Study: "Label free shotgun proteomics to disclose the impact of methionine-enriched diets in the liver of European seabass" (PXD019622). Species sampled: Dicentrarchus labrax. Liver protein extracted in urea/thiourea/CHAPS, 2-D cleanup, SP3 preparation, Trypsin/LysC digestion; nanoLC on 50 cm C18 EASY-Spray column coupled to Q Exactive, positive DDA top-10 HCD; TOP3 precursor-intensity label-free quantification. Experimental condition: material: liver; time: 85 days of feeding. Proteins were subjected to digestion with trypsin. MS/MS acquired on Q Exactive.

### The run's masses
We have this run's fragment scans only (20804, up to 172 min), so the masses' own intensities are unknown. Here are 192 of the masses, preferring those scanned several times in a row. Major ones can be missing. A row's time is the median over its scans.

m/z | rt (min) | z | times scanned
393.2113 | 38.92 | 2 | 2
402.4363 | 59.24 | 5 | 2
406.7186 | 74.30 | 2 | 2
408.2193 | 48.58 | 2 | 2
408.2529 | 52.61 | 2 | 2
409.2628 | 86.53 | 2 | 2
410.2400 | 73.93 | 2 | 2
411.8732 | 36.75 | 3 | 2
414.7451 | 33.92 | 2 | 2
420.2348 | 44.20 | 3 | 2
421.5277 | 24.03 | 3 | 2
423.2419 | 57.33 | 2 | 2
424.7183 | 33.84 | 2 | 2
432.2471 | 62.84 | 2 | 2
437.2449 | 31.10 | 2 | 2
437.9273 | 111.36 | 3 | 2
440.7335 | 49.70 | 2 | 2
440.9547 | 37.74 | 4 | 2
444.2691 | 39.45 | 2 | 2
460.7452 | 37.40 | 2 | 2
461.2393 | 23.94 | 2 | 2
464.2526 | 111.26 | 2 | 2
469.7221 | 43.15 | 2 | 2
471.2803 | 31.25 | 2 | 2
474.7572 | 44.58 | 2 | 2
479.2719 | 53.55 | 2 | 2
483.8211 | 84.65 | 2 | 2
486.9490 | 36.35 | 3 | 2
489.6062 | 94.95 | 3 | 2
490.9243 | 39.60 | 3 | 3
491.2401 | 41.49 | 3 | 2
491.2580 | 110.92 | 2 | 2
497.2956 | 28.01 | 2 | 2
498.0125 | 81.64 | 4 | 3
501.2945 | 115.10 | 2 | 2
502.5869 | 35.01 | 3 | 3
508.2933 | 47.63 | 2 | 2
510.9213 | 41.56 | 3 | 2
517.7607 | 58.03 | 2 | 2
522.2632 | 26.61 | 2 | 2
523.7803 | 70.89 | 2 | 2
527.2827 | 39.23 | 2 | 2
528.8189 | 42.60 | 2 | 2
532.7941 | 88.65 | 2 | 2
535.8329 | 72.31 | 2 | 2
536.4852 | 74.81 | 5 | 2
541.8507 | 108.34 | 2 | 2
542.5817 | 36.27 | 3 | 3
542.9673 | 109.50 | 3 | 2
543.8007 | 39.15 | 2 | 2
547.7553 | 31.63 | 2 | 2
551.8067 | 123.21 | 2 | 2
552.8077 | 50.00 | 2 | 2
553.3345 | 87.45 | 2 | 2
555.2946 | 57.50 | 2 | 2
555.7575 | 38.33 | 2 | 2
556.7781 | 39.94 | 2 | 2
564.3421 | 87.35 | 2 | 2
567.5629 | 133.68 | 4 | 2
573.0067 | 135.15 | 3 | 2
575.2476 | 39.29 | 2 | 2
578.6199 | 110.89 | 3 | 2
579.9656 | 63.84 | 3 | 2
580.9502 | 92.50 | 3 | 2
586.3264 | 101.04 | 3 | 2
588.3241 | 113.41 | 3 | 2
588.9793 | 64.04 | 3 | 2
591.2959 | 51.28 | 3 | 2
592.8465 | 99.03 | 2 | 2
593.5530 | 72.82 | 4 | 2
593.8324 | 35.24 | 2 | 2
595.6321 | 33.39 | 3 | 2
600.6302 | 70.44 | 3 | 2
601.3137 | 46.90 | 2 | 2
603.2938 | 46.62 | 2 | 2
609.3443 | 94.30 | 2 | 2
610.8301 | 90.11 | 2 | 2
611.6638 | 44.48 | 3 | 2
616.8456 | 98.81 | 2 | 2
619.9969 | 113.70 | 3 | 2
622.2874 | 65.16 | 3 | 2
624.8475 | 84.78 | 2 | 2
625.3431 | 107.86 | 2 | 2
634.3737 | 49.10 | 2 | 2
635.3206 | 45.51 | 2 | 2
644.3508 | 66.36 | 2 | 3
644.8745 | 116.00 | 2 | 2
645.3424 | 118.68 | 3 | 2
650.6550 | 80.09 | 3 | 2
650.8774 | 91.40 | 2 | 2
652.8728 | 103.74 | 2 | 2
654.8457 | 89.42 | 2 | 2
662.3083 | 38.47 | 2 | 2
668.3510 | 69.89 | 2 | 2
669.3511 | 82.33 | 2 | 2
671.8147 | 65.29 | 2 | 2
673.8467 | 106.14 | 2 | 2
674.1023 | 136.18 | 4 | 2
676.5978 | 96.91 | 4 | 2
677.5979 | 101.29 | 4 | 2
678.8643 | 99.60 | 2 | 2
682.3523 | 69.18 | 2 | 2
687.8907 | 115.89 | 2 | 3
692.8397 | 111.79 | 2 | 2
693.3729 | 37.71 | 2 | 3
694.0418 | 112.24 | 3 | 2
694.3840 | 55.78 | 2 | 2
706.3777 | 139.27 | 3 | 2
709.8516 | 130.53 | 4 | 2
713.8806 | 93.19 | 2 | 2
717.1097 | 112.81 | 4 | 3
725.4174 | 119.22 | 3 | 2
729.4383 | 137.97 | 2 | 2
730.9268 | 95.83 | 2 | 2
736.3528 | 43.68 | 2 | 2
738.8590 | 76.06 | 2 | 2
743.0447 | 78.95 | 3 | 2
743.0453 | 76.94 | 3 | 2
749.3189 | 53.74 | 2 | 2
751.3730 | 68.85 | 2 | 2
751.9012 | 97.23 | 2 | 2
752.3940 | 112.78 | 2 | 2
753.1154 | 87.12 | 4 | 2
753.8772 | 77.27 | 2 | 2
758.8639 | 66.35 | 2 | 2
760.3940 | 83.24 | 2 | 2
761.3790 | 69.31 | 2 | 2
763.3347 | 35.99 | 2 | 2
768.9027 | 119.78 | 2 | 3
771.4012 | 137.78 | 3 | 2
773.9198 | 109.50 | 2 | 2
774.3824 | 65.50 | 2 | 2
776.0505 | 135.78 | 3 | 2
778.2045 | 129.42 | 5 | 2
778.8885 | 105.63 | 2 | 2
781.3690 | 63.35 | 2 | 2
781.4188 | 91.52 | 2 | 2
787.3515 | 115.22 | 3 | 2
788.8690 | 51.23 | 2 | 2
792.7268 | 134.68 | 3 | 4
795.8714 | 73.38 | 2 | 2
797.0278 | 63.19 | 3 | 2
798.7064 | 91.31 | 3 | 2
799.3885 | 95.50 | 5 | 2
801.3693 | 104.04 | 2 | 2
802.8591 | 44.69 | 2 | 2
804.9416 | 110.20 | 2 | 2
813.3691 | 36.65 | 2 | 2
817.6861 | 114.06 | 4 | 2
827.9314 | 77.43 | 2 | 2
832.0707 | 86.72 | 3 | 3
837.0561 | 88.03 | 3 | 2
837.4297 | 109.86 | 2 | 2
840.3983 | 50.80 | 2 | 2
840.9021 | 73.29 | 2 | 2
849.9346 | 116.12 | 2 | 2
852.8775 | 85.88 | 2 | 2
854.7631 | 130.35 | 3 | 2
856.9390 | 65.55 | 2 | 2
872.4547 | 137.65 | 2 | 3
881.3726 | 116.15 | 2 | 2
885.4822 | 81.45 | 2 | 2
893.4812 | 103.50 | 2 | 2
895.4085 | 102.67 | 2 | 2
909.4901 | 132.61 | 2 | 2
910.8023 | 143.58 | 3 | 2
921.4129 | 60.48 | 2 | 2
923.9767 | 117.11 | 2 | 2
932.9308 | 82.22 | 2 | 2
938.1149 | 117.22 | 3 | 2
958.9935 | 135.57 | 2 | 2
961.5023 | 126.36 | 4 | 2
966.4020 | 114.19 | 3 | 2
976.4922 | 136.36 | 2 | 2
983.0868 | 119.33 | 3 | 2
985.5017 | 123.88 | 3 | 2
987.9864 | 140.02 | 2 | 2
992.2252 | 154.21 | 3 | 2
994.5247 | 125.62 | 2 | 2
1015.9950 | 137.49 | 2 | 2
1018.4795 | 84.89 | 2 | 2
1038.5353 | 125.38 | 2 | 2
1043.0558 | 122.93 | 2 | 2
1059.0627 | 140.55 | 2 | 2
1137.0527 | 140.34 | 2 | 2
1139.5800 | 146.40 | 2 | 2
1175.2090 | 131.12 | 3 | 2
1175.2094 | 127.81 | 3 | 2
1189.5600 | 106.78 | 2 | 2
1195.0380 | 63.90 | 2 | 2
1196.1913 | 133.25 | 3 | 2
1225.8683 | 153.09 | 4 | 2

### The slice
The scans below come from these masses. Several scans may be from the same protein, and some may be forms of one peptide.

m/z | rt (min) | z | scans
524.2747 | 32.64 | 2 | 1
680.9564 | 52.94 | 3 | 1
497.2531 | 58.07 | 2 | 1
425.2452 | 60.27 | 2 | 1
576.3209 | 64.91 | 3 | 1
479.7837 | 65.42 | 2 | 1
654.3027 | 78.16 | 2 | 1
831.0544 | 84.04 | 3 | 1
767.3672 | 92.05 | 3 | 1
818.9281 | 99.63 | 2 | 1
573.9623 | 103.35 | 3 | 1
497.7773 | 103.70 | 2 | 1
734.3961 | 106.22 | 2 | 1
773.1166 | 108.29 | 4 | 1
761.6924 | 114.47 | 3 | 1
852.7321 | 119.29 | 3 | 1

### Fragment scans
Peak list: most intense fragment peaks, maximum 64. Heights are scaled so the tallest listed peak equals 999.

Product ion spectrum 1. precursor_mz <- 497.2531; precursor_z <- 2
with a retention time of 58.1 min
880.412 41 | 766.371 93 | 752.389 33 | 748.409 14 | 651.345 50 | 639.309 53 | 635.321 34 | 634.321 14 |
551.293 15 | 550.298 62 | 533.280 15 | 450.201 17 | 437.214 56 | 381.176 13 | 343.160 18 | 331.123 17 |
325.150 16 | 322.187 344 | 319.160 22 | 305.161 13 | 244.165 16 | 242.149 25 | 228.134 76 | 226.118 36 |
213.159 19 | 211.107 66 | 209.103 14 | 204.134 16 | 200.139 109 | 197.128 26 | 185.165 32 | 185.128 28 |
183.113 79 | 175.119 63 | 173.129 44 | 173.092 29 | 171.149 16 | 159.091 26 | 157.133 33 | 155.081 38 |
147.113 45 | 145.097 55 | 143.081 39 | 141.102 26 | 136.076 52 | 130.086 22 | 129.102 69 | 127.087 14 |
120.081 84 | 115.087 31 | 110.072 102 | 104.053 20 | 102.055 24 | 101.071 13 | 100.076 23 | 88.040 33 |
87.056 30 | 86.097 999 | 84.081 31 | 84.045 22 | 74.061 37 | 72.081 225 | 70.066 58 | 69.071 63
Peak assignments: {"86.097": "Imm-L/I", "322.187": "y2", "200.139": "a2", "766.371": "y6", "120.081": "Imm-F", "228.134": "b2", "211.107": "b2-NH3", "175.119": "y1", "550.298": "y4", "437.214": "y3", "651.345": "y5", "880.412": "y7", "74.061": "Imm-T", "88.040": "Imm-D", "87.056": "Imm-N", "343.160": "b3", "331.123": "int. NDT", "325.150": "b3-H2O", "634.321": "y5-NH3", "305.161": "y2-NH3"}
Best candidate: INDTIDFR, very strong, 99%

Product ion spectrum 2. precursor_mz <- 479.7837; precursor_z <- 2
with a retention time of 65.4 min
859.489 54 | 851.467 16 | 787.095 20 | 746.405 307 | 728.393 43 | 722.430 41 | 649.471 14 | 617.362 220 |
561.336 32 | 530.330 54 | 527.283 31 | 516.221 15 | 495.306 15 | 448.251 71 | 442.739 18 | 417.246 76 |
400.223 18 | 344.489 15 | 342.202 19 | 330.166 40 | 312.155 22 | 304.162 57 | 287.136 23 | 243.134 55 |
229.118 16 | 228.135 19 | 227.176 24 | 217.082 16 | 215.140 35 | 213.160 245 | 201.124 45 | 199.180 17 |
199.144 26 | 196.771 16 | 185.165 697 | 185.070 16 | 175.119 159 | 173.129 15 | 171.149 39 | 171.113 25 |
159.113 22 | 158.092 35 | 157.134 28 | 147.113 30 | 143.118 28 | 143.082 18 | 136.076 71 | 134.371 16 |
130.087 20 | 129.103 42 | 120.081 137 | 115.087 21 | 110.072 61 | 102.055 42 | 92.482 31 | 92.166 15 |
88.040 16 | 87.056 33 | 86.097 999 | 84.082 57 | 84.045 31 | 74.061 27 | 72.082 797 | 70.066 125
Peak assignments: {"86.097": "Imm-L/I", "72.082": "Imm-V", "185.165": "a2", "746.405": "y6", "213.160": "b2", "617.362": "y5", "175.119": "y1", "417.246": "y3", "304.162": "y2", "243.134": "int. LE", "530.330": "y4", "859.489": "y7", "201.124": "int. SL", "728.393": "y6-H2O", "102.055": "Imm-E", "330.166": "int. LES", "158.092": "y1-NH3", "215.140": "int. LE-CO", "84.045": "Imm-E-H2O", "227.176": "int. LI", "287.136": "y2-NH3", "312.155": "int. LES-H2O", "342.202": "b3", "400.223": "y3-NH3", "199.180": "int. LI-CO", "217.082": "int. ES", "173.129": "int. SL-CO"}
Best candidate: VLESLIER, very strong, 99%

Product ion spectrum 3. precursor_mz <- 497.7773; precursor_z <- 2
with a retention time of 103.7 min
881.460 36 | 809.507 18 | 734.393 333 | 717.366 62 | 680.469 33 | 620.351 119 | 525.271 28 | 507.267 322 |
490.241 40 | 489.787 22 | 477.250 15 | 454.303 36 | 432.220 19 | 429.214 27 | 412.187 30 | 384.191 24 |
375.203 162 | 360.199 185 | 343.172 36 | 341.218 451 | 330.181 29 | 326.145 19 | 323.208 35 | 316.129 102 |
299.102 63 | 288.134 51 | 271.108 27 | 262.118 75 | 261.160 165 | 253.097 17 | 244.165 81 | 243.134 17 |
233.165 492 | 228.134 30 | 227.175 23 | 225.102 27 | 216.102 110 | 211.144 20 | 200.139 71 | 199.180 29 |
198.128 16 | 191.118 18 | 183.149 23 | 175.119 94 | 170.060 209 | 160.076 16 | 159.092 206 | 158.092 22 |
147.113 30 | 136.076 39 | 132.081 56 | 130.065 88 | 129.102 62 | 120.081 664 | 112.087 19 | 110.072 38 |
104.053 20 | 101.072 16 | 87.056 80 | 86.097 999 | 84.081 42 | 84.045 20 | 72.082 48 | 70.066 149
Peak assignments: {"86.097": "Imm-L/I", "120.081": "Imm-F", "233.165": "a2", "734.393": "y6", "507.267": "y4", "360.199": "y3", "261.160": "b2", "375.203": "b3", "620.351": "y5", "175.119": "y1", "87.056": "Imm-N", "262.118": "int. FN", "200.139": "int. NL-CO", "717.366": "y6-NH3", "490.241": "y4-NH3", "881.460": "y7", "343.172": "y3-NH3", "228.134": "int. NL", "158.092": "y1-NH3", "84.045": "Imm-Q-NH3", "112.087": "Imm-R-NH3", "432.220": "int. NLFG", "101.072": "Imm-Q"}
Best candidate: LFNLFGQR, very strong, 99%

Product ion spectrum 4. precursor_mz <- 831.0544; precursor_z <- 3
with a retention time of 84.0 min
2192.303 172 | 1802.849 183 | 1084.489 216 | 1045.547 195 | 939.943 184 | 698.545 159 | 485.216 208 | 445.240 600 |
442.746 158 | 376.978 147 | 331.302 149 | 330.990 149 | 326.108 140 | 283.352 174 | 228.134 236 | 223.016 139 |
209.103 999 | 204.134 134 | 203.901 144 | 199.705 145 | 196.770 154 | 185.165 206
Peak assignments: {"209.103": "b2", "445.240": "y4", "485.216": "b4", "1045.547": "y9", "939.943": "y16^2"}
Best candidate: AHFEQWGTLTDC(+57.02)VVMRDPNSK, strong, 90%

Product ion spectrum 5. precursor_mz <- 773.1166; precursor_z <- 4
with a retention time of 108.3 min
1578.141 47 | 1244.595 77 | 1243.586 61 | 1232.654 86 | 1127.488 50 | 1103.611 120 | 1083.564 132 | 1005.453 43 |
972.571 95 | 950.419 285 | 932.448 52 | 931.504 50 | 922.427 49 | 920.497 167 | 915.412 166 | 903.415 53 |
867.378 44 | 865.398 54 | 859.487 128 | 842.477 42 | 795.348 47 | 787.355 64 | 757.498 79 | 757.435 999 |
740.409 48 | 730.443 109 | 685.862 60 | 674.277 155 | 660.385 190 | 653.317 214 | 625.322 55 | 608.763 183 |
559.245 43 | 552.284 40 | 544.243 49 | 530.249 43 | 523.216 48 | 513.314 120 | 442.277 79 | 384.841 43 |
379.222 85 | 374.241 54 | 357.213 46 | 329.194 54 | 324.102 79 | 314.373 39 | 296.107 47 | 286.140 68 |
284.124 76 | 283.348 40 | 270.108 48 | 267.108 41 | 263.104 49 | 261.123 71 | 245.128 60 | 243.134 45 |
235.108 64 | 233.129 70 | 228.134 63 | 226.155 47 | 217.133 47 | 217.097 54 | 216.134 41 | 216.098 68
Peak assignments: {"757.435": "y7", "653.317": "int. PDRFH", "660.385": "y6", "920.497": "y8", "915.412": "b7", "1083.564": "y9", "513.314": "y5", "379.222": "y7^2", "442.277": "y4", "1244.595": "y10 iso1", "284.124": "int. PDA", "235.108": "a2", "1243.586": "y10", "329.194": "y3", "1127.488": "b9", "263.104": "b2", "740.409": "y7-NH3", "552.284": "int. KPYY"}
Best candidate: FDPDRFHPDAPKPYYC(+57.02)YYPFALGPR, strong, 90%

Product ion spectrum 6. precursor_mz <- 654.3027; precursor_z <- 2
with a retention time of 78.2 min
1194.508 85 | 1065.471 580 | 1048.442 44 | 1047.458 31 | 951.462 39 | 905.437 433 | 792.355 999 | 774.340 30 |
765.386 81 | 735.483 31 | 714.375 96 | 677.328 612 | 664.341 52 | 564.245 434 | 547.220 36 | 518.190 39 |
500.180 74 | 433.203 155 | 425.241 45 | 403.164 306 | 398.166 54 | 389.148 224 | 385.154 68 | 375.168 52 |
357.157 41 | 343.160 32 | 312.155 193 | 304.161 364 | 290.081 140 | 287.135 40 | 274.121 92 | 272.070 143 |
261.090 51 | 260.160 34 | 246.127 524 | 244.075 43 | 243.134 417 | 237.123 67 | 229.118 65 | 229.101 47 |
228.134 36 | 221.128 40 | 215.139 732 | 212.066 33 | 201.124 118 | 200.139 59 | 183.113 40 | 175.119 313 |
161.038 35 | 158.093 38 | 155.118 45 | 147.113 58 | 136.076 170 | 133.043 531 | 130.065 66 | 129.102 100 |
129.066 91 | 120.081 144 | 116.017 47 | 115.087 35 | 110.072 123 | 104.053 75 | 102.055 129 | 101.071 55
Peak assignments: {"792.355": "y6", "215.139": "a2", "677.328": "y5", "1065.471": "y8", "133.043": "Imm-C(cam)", "246.127": "int. C(+57.02)I-CO", "564.245": "y4", "905.437": "y7", "243.134": "b2", "304.161": "y2", "175.119": "y1", "403.164": "b3", "389.148": "int. C(+57.02)ID", "433.203": "y3", "272.070": "int. EC(+57.02)-H2O", "290.081": "int. EC(+57.02)", "102.055": "Imm-E", "201.124": "int. ID-CO", "274.121": "int. C(+57.02)I", "1194.508": "y9", "104.053": "Imm-M", "385.154": "b3-H2O", "229.118": "int. ID", "375.168": "a3", "261.090": "int. ME", "1048.442": "y8-NH3", "287.135": "y2-NH3", "518.190": "int. EC(+57.02)ID", "158.093": "y1-NH3", "547.220": "y4-NH3", "1047.458": "y8-H2O", "774.340": "y6-H2O"}
Best candidate: IEC(+57.02)IDIMEER, very strong, 99%

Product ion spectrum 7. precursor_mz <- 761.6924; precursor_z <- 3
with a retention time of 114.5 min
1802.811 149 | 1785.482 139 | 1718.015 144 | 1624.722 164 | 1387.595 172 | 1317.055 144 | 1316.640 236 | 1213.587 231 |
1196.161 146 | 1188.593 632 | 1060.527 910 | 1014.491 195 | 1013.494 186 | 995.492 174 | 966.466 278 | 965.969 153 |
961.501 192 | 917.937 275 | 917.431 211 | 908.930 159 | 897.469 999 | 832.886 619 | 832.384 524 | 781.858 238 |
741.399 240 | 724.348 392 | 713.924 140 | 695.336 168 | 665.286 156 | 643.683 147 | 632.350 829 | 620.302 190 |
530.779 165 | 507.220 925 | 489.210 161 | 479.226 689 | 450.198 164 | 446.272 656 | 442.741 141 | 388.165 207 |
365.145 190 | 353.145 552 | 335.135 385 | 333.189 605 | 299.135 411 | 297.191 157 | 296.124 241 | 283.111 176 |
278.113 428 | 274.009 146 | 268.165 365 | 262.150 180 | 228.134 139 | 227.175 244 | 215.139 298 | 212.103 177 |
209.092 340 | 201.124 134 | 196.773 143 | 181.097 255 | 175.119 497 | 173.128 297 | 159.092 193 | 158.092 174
Peak assignments: {"897.469": "y7", "507.220": "b6", "1060.527": "y8", "632.350": "y5", "479.226": "a6", "446.272": "y4", "1188.593": "y9", "832.886": "y13^2 iso1", "333.189": "y3", "353.145": "b4", "832.384": "y13^2", "175.119": "y1", "278.113": "b3-H2O", "299.135": "int. SGPG", "724.348": "y11^2", "335.135": "b4-H2O", "268.165": "int. PGL", "209.092": "b2", "215.139": "int. LT", "966.466": "y16^2 iso1", "917.937": "y15^2 iso1", "181.097": "a2", "296.124": "b3", "781.858": "y12^2", "1316.640": "y10", "917.431": "y15^2", "388.165": "int. MQQ", "159.092": "Imm-W", "620.302": "b7", "262.150": "y2", "212.103": "int. GPG", "158.092": "y1-NH3", "450.198": "b5", "489.210": "b6-H2O", "908.930": "y15-NH3^2", "965.969": "y16^2"}
Best candidate: (-17.03)-QPSGPGLTDMQQYHQWLASR, very strong, 99%

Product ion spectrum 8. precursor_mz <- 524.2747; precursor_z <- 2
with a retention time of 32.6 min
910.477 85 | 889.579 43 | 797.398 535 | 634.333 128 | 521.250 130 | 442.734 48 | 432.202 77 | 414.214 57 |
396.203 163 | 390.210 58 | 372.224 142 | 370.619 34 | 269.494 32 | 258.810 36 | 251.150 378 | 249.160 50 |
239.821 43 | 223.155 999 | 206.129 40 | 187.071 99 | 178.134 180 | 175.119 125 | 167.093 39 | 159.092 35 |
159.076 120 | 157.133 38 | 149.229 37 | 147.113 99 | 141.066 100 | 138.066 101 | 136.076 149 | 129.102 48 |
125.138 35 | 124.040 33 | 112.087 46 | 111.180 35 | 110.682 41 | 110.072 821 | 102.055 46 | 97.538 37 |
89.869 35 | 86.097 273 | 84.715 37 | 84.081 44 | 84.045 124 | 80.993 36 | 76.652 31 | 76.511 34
Peak assignments: {"223.155": "a2", "110.072": "Imm-H", "797.398": "y7", "251.150": "b2", "86.097": "Imm-L/I", "396.203": "b3-H2O", "136.076": "Imm-Y", "521.250": "y5", "634.333": "y6", "175.119": "y1", "159.076": "int. AS", "141.066": "int. AS-H2O", "910.477": "y8", "390.210": "y4", "414.214": "b3", "112.087": "Imm-R-NH3"}
Best candidate: HIYLMASGR, very strong, 99%

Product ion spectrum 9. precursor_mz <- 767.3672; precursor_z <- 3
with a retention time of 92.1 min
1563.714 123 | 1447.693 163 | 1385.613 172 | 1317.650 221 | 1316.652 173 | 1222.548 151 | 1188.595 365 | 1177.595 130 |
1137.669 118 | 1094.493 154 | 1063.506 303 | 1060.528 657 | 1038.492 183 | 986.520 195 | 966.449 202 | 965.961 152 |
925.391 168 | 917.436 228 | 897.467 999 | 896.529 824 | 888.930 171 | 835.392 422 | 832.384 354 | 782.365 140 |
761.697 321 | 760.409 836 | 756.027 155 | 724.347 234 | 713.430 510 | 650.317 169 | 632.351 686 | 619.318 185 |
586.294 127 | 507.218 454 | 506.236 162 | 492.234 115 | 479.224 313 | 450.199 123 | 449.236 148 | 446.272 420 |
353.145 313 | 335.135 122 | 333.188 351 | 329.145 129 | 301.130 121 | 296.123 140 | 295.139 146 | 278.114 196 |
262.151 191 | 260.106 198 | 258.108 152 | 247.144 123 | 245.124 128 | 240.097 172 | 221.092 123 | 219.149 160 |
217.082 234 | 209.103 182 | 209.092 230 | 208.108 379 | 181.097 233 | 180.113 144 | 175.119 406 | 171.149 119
Compared with scan 7, the neutral mass is about 17.02 Da heavier. Shared peaks include scan 7's y7, y8, y9, y10, y11^2, y13^2, y15^2 and y16^2.
Peak assignments: {"897.467": "y7", "760.409": "y6", "632.351": "y5", "1060.528": "y8", "507.218": "b6-NH3", "835.392": "b9-H2O", "446.272": "y4", "175.119": "y1", "208.108": "b2-H2O", "1188.595": "y9", "832.384": "y13^2", "333.188": "y3", "761.697": "prec-NH3^3", "353.145": "b4-NH3", "217.082": "int. TD", "724.347": "y11^2", "209.092": "b2-NH3", "917.436": "y15^2", "1317.650": "y10 iso1", "260.106": "int. MQ", "262.151": "y2", "619.318": "b7-H2O", "1316.652": "y10", "1385.613": "b13-H2O", "888.930": "y14^2", "650.317": "y10-NH3^2", "1447.693": "y11", "506.236": "b6-H2O", "1094.493": "b11-H2O", "965.961": "y16^2", "1222.548": "b12-H2O", "449.236": "y7^2", "295.139": "b3-H2O", "296.123": "b3-NH3", "245.124": "y2-NH3", "450.199": "b5-NH3", "301.130": "int. YH"}
Best candidate: QPSGPGLTDMQQYHQWLASR, very strong, 99%

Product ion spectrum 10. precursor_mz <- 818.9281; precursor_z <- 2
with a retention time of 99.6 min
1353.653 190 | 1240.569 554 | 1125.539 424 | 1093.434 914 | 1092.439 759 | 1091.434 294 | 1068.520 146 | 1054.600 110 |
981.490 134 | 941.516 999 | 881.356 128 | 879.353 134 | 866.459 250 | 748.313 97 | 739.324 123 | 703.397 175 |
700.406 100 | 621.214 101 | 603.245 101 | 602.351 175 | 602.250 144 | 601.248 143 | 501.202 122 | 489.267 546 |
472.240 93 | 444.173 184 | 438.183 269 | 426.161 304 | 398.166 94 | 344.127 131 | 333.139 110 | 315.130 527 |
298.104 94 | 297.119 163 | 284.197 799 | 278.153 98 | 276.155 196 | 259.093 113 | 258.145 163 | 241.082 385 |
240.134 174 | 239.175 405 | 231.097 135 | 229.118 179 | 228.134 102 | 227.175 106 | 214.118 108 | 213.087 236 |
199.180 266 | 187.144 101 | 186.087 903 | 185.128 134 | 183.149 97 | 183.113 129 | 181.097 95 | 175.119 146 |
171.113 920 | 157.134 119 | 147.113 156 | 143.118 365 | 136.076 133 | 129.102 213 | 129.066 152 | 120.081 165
Peak assignments: {"171.113": "b2", "284.197": "b3", "1240.569": "y11", "489.267": "y4", "1125.539": "y10", "143.118": "a2", "866.459": "y7", "129.102": "y1-H2O", "276.155": "y2", "1353.653": "y12", "602.351": "y5", "703.397": "y6", "258.145": "y2-H2O", "147.113": "y1", "1068.520": "y9", "981.490": "y8", "136.076": "Imm-Y", "472.240": "y4-NH3"}
Best candidate: VALLDGSDYTINVEK, very strong, 99%
Probable co-eluting peptide: EEGQVPDMFYC(+57.02)MK (2+, m/z 817.34): b2 259.093, y2 278.153, y3 438.183, b4 444.173, y4 601.248, y5 748.313, y6 879.353, y8 1091.434

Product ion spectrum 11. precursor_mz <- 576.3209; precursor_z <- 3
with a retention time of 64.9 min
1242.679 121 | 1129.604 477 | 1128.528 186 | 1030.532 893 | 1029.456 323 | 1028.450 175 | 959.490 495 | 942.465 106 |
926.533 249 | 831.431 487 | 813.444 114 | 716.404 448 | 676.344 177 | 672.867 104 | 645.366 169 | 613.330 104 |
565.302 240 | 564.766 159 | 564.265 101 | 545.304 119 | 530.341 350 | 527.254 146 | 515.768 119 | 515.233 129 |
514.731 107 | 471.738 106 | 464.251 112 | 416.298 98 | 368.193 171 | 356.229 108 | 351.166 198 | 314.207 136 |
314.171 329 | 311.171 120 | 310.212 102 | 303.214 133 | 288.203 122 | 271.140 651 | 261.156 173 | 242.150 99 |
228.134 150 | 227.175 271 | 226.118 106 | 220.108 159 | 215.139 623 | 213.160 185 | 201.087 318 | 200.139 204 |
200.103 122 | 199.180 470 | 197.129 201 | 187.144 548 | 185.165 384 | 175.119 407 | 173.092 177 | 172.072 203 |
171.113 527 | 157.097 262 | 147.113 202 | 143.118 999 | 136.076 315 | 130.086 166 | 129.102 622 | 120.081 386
Peak assignments: {"1030.532": "y9", "271.140": "b3", "129.102": "a2", "959.490": "y8", "831.431": "y7", "1129.604": "y10", "716.404": "y6", "175.119": "y1", "530.341": "y4", "157.097": "b2", "565.302": "y10^2", "200.139": "y3-NH3^2", "645.366": "y5", "314.207": "int. TIV", "303.214": "y2", "1242.679": "y11", "515.768": "y9^2", "356.229": "int. NLK", "942.465": "y8-NH3", "471.738": "y8-NH3^2", "613.330": "y11-NH3^2", "416.298": "y3"}
Best candidate: VGNLTIVAQDADNLKR, very strong, 99%

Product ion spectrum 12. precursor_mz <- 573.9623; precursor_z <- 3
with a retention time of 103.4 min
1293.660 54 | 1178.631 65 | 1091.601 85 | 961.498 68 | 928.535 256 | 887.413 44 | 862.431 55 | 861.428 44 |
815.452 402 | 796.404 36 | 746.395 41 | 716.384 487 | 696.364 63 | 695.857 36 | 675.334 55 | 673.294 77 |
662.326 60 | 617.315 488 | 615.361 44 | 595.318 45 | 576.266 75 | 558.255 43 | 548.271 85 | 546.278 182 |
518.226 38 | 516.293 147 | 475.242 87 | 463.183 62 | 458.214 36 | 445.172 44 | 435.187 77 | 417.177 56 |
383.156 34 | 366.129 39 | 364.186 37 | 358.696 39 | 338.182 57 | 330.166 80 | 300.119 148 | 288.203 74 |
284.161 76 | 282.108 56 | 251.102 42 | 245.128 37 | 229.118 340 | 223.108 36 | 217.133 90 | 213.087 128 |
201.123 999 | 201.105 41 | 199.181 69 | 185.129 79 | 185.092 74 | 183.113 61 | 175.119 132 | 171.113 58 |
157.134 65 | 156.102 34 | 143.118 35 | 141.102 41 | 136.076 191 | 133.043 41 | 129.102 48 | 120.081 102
Peak assignments: {"201.123": "a2", "617.315": "y5", "716.384": "y6", "815.452": "y7", "229.118": "b2", "928.535": "y8", "136.076": "Imm-Y", "546.278": "y4", "300.119": "int. PDS", "175.119": "y1", "213.087": "int. PD", "475.242": "y3", "1091.601": "y9", "330.166": "b3", "576.266": "int. PDSYL", "185.092": "int. PD-CO", "1178.631": "y10", "463.183": "int. PDSY", "171.113": "int. VA", "338.182": "y2", "282.108": "int. PDS-H2O", "675.334": "int. PDSYLV", "1293.660": "y11", "887.413": "b8-H2O", "251.102": "int. SY", "358.696": "y6^2", "366.129": "int. DSY", "364.186": "int. SYL", "458.214": "y3-NH3", "223.108": "int. SY-CO", "695.857": "y12^2", "143.118": "int. VA-CO"}
Best candidate: DLTPDSYLVVAAHYR, very strong, 99%

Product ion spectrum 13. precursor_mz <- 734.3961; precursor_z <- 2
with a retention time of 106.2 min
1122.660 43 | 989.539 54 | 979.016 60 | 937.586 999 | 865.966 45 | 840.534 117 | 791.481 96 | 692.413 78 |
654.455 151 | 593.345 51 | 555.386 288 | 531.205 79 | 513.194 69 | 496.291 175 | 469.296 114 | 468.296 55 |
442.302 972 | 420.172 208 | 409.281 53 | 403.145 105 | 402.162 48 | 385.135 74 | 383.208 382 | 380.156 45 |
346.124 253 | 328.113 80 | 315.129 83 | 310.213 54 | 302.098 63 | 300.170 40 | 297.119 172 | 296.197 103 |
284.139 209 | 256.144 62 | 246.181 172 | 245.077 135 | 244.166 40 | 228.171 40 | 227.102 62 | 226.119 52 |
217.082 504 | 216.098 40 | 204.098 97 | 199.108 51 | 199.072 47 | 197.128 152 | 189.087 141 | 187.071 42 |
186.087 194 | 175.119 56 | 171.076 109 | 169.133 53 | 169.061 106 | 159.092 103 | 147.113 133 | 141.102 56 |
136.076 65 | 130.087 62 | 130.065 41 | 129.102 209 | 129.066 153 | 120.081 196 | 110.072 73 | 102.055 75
Peak assignments: {"937.586": "y8", "442.302": "y4", "217.082": "b2", "383.208": "int. PWV", "555.386": "y5", "346.124": "b3", "284.139": "int. PW", "129.102": "y1-H2O", "186.087": "int. GQ", "496.291": "int. PWVL", "246.181": "y2", "297.119": "int. EGQ-H2O", "197.128": "int. PV", "654.455": "y6", "189.087": "a2", "245.077": "int. DE", "147.113": "y1", "840.534": "y7", "469.296": "y8^2", "169.061": "int. EG-H2O", "403.145": "b4", "296.197": "int. PVV", "159.092": "Imm-W", "315.129": "int. EGQ", "328.113": "b3-H2O", "531.205": "b5", "692.413": "int. PWVLPV", "102.055": "Imm-E", "385.135": "b4-H2O", "513.194": "b5-H2O", "302.098": "int. DEG", "256.144": "int. PW-CO", "130.087": "y1-NH3", "310.213": "int. VLP", "169.133": "int. PV-CO", "409.281": "int. VLPV", "226.119": "int. QP", "593.345": "int. PWVLP", "199.072": "b2-H2O", "1122.660": "y10", "187.071": "int. EG", "228.171": "y2-H2O"}
Best candidate: TDEGQPWVLPVVK, very strong, 99%

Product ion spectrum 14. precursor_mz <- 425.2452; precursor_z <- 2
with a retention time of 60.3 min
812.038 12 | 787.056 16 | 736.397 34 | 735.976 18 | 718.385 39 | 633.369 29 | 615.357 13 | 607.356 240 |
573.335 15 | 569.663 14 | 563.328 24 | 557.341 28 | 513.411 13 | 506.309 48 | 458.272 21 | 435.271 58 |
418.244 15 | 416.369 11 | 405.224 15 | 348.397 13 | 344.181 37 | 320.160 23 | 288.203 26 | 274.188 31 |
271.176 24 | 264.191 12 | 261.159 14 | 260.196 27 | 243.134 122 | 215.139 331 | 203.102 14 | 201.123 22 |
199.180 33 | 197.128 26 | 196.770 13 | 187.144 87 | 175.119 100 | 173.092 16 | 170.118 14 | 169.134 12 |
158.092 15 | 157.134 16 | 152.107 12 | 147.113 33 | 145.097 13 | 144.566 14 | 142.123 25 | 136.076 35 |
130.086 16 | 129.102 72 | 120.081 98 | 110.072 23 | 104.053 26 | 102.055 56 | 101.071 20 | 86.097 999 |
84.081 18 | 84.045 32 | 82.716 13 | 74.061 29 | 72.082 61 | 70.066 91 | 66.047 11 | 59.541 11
Peak assignments: {"86.097": "Imm-L/I", "215.139": "a2", "607.356": "y5", "243.134": "b2", "175.119": "y1", "120.081": "Imm-F", "435.271": "y3", "102.055": "Imm-E", "506.309": "y4", "718.385": "y6-H2O", "344.181": "b3", "736.397": "y6", "84.045": "Imm-E-H2O", "74.061": "Imm-T", "288.203": "y2", "271.176": "y2-NH3", "320.160": "int. TAF", "173.092": "int. TA", "418.244": "y3-NH3", "158.092": "y1-NH3", "261.159": "int. FL", "145.097": "int. TA-CO"}
Best candidate: LETAFLR, very strong, 99%

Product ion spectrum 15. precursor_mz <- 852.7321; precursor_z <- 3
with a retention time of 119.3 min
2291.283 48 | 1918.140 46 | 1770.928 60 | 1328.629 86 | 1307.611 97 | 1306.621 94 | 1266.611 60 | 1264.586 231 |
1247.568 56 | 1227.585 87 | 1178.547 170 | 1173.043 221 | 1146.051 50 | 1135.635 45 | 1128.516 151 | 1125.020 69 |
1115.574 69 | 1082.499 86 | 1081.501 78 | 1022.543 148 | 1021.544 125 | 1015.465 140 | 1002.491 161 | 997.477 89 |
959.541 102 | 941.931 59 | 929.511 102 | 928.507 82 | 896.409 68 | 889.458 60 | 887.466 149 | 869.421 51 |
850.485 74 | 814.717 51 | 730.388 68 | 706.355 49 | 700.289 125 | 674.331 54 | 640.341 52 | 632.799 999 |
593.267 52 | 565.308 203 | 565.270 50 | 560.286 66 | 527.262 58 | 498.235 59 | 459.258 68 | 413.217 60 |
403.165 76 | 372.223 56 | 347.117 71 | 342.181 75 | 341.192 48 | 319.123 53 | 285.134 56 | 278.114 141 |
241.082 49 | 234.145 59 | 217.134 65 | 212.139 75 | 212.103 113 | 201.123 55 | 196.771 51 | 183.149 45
Peak assignments: {"632.799": "y11^2", "1264.586": "y11", "1173.043": "y20^2", "565.308": "y5", "1015.465": "y17^2", "700.289": "int. PRDSED", "212.103": "b3", "1081.501": "b20^2", "342.181": "int. PPF", "896.409": "y8", "560.286": "int. PPFAF", "413.217": "int. PPFA", "941.931": "y16^2", "527.262": "b6", "1247.568": "y11-NH3", "674.331": "b7", "814.717": "y21^3"}
Best candidate: GGPPFAFVQFEDPRDSEDAVYGR, strong, 90%

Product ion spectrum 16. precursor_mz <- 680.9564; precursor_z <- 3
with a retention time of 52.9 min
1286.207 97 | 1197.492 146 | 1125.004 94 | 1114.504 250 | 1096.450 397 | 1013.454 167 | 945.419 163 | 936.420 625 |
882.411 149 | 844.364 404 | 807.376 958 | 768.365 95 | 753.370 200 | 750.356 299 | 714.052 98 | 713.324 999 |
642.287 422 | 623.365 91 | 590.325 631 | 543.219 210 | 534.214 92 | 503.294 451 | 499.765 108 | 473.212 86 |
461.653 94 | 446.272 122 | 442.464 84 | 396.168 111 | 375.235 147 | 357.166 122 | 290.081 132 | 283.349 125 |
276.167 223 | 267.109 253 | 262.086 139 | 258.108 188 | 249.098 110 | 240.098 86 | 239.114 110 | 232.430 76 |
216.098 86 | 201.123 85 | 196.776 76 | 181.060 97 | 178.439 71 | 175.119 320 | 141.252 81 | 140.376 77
Peak assignments: {"713.324": "b6", "807.376": "y8", "590.325": "y6", "936.420": "y9", "503.294": "y5", "642.287": "b5", "844.364": "b7", "1096.450": "y10", "175.119": "y1", "750.356": "y7", "267.109": "b2", "276.167": "y2", "543.219": "b4", "945.419": "b8", "375.235": "y3", "1197.492": "y11", "262.086": "int. TC(+57.02)", "290.081": "int. C(+57.02)E", "357.166": "b6^2", "446.272": "y4", "396.168": "b3-H2O", "239.114": "a2", "249.098": "b2-H2O", "216.098": "int. SGA", "473.212": "b8^2", "201.123": "int. VT"}
Best candidate: HEFEVAMTC(+57.02)EGC(+57.02)SGAVTR, very strong, 99%

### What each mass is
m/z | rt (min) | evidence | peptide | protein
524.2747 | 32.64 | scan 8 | HIYLMASGR | got1
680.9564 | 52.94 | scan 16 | HEFEVAMTC(+57.02)EGC(+57.02)SGAVTR | Copper transport protein ATOX1 (A0A8C4NPK0)
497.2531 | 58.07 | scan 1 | INDTIDFR | NADH-cytochrome b5 reductase (A0A8C4I1R2)
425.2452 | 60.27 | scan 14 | LETAFLR | glutathione transferase (A0A8C4FF60)
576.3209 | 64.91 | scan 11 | VGNLTIVAQDADNLKR | got1
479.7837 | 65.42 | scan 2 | VLESLIER | Dolichol-phosphate mannosyltransferase subunit 1 (A0A8P4GKU2)
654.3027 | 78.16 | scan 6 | IEC(+57.02)IDIMEER | hnrnpa3
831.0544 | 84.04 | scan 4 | AHFEQWGTLTDC(+57.02)VVMRDPNSK | hnrnpa3
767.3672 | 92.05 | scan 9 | QPSGPGLTDMQQYHQWLASR | Growth arrest-specific 2a (A0A8P4KTK0)
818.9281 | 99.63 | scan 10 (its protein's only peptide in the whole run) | VALLDGSDYTINVEK | epb41l3b (rests on one peptide)
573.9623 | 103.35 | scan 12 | DLTPDSYLVVAAHYR | Growth arrest-specific 2a (A0A8P4KTK0)
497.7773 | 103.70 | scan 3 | LFNLFGQR | Cholesterol 24-hydroxylase (A0A8C4HU88)
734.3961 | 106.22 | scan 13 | TDEGQPWVLPVVK | got1
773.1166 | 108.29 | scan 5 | FDPDRFHPDAPKPYYC(+57.02)YYPFALGPR | Cholesterol 24-hydroxylase (A0A8C4HU88)
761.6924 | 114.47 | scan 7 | (-17.03)-QPSGPGLTDMQQYHQWLASR | Growth arrest-specific 2a (A0A8P4KTK0)
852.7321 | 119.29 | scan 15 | GGPPFAFVQFEDPRDSEDAVYGR | a variant or close relative of Splicing factor, arginine/serine-rich 1 (A0A8C4ICC4)

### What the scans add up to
- Scans 3 and 5: 2 peptides of Cholesterol 24-hydroxylase (LOC127367917, A0A8C4HU88). These scans cover residues 121-128 and 426-450 of its 507 residues.
- Scans 4 and 6: 2 peptides of Heterogeneous nuclear ribonucleoprotein A3 (hnrnpa3, A0A8C4DTD7). These scans cover residues 35-55 and 134-143 of its 338 residues.
- Scans 7, 9 and 12: 2 peptides of Growth arrest-specific 2a (A0A8P4KTK0). These scans cover residues 9-28 and 286-300 of its 303 residues.
- Scans 8, 11 and 13: 3 peptides of Aspartate aminotransferase (got1, A0A8C4F7F1). These scans cover residues 46-58, 271-286 and 382-390 of its 416 residues.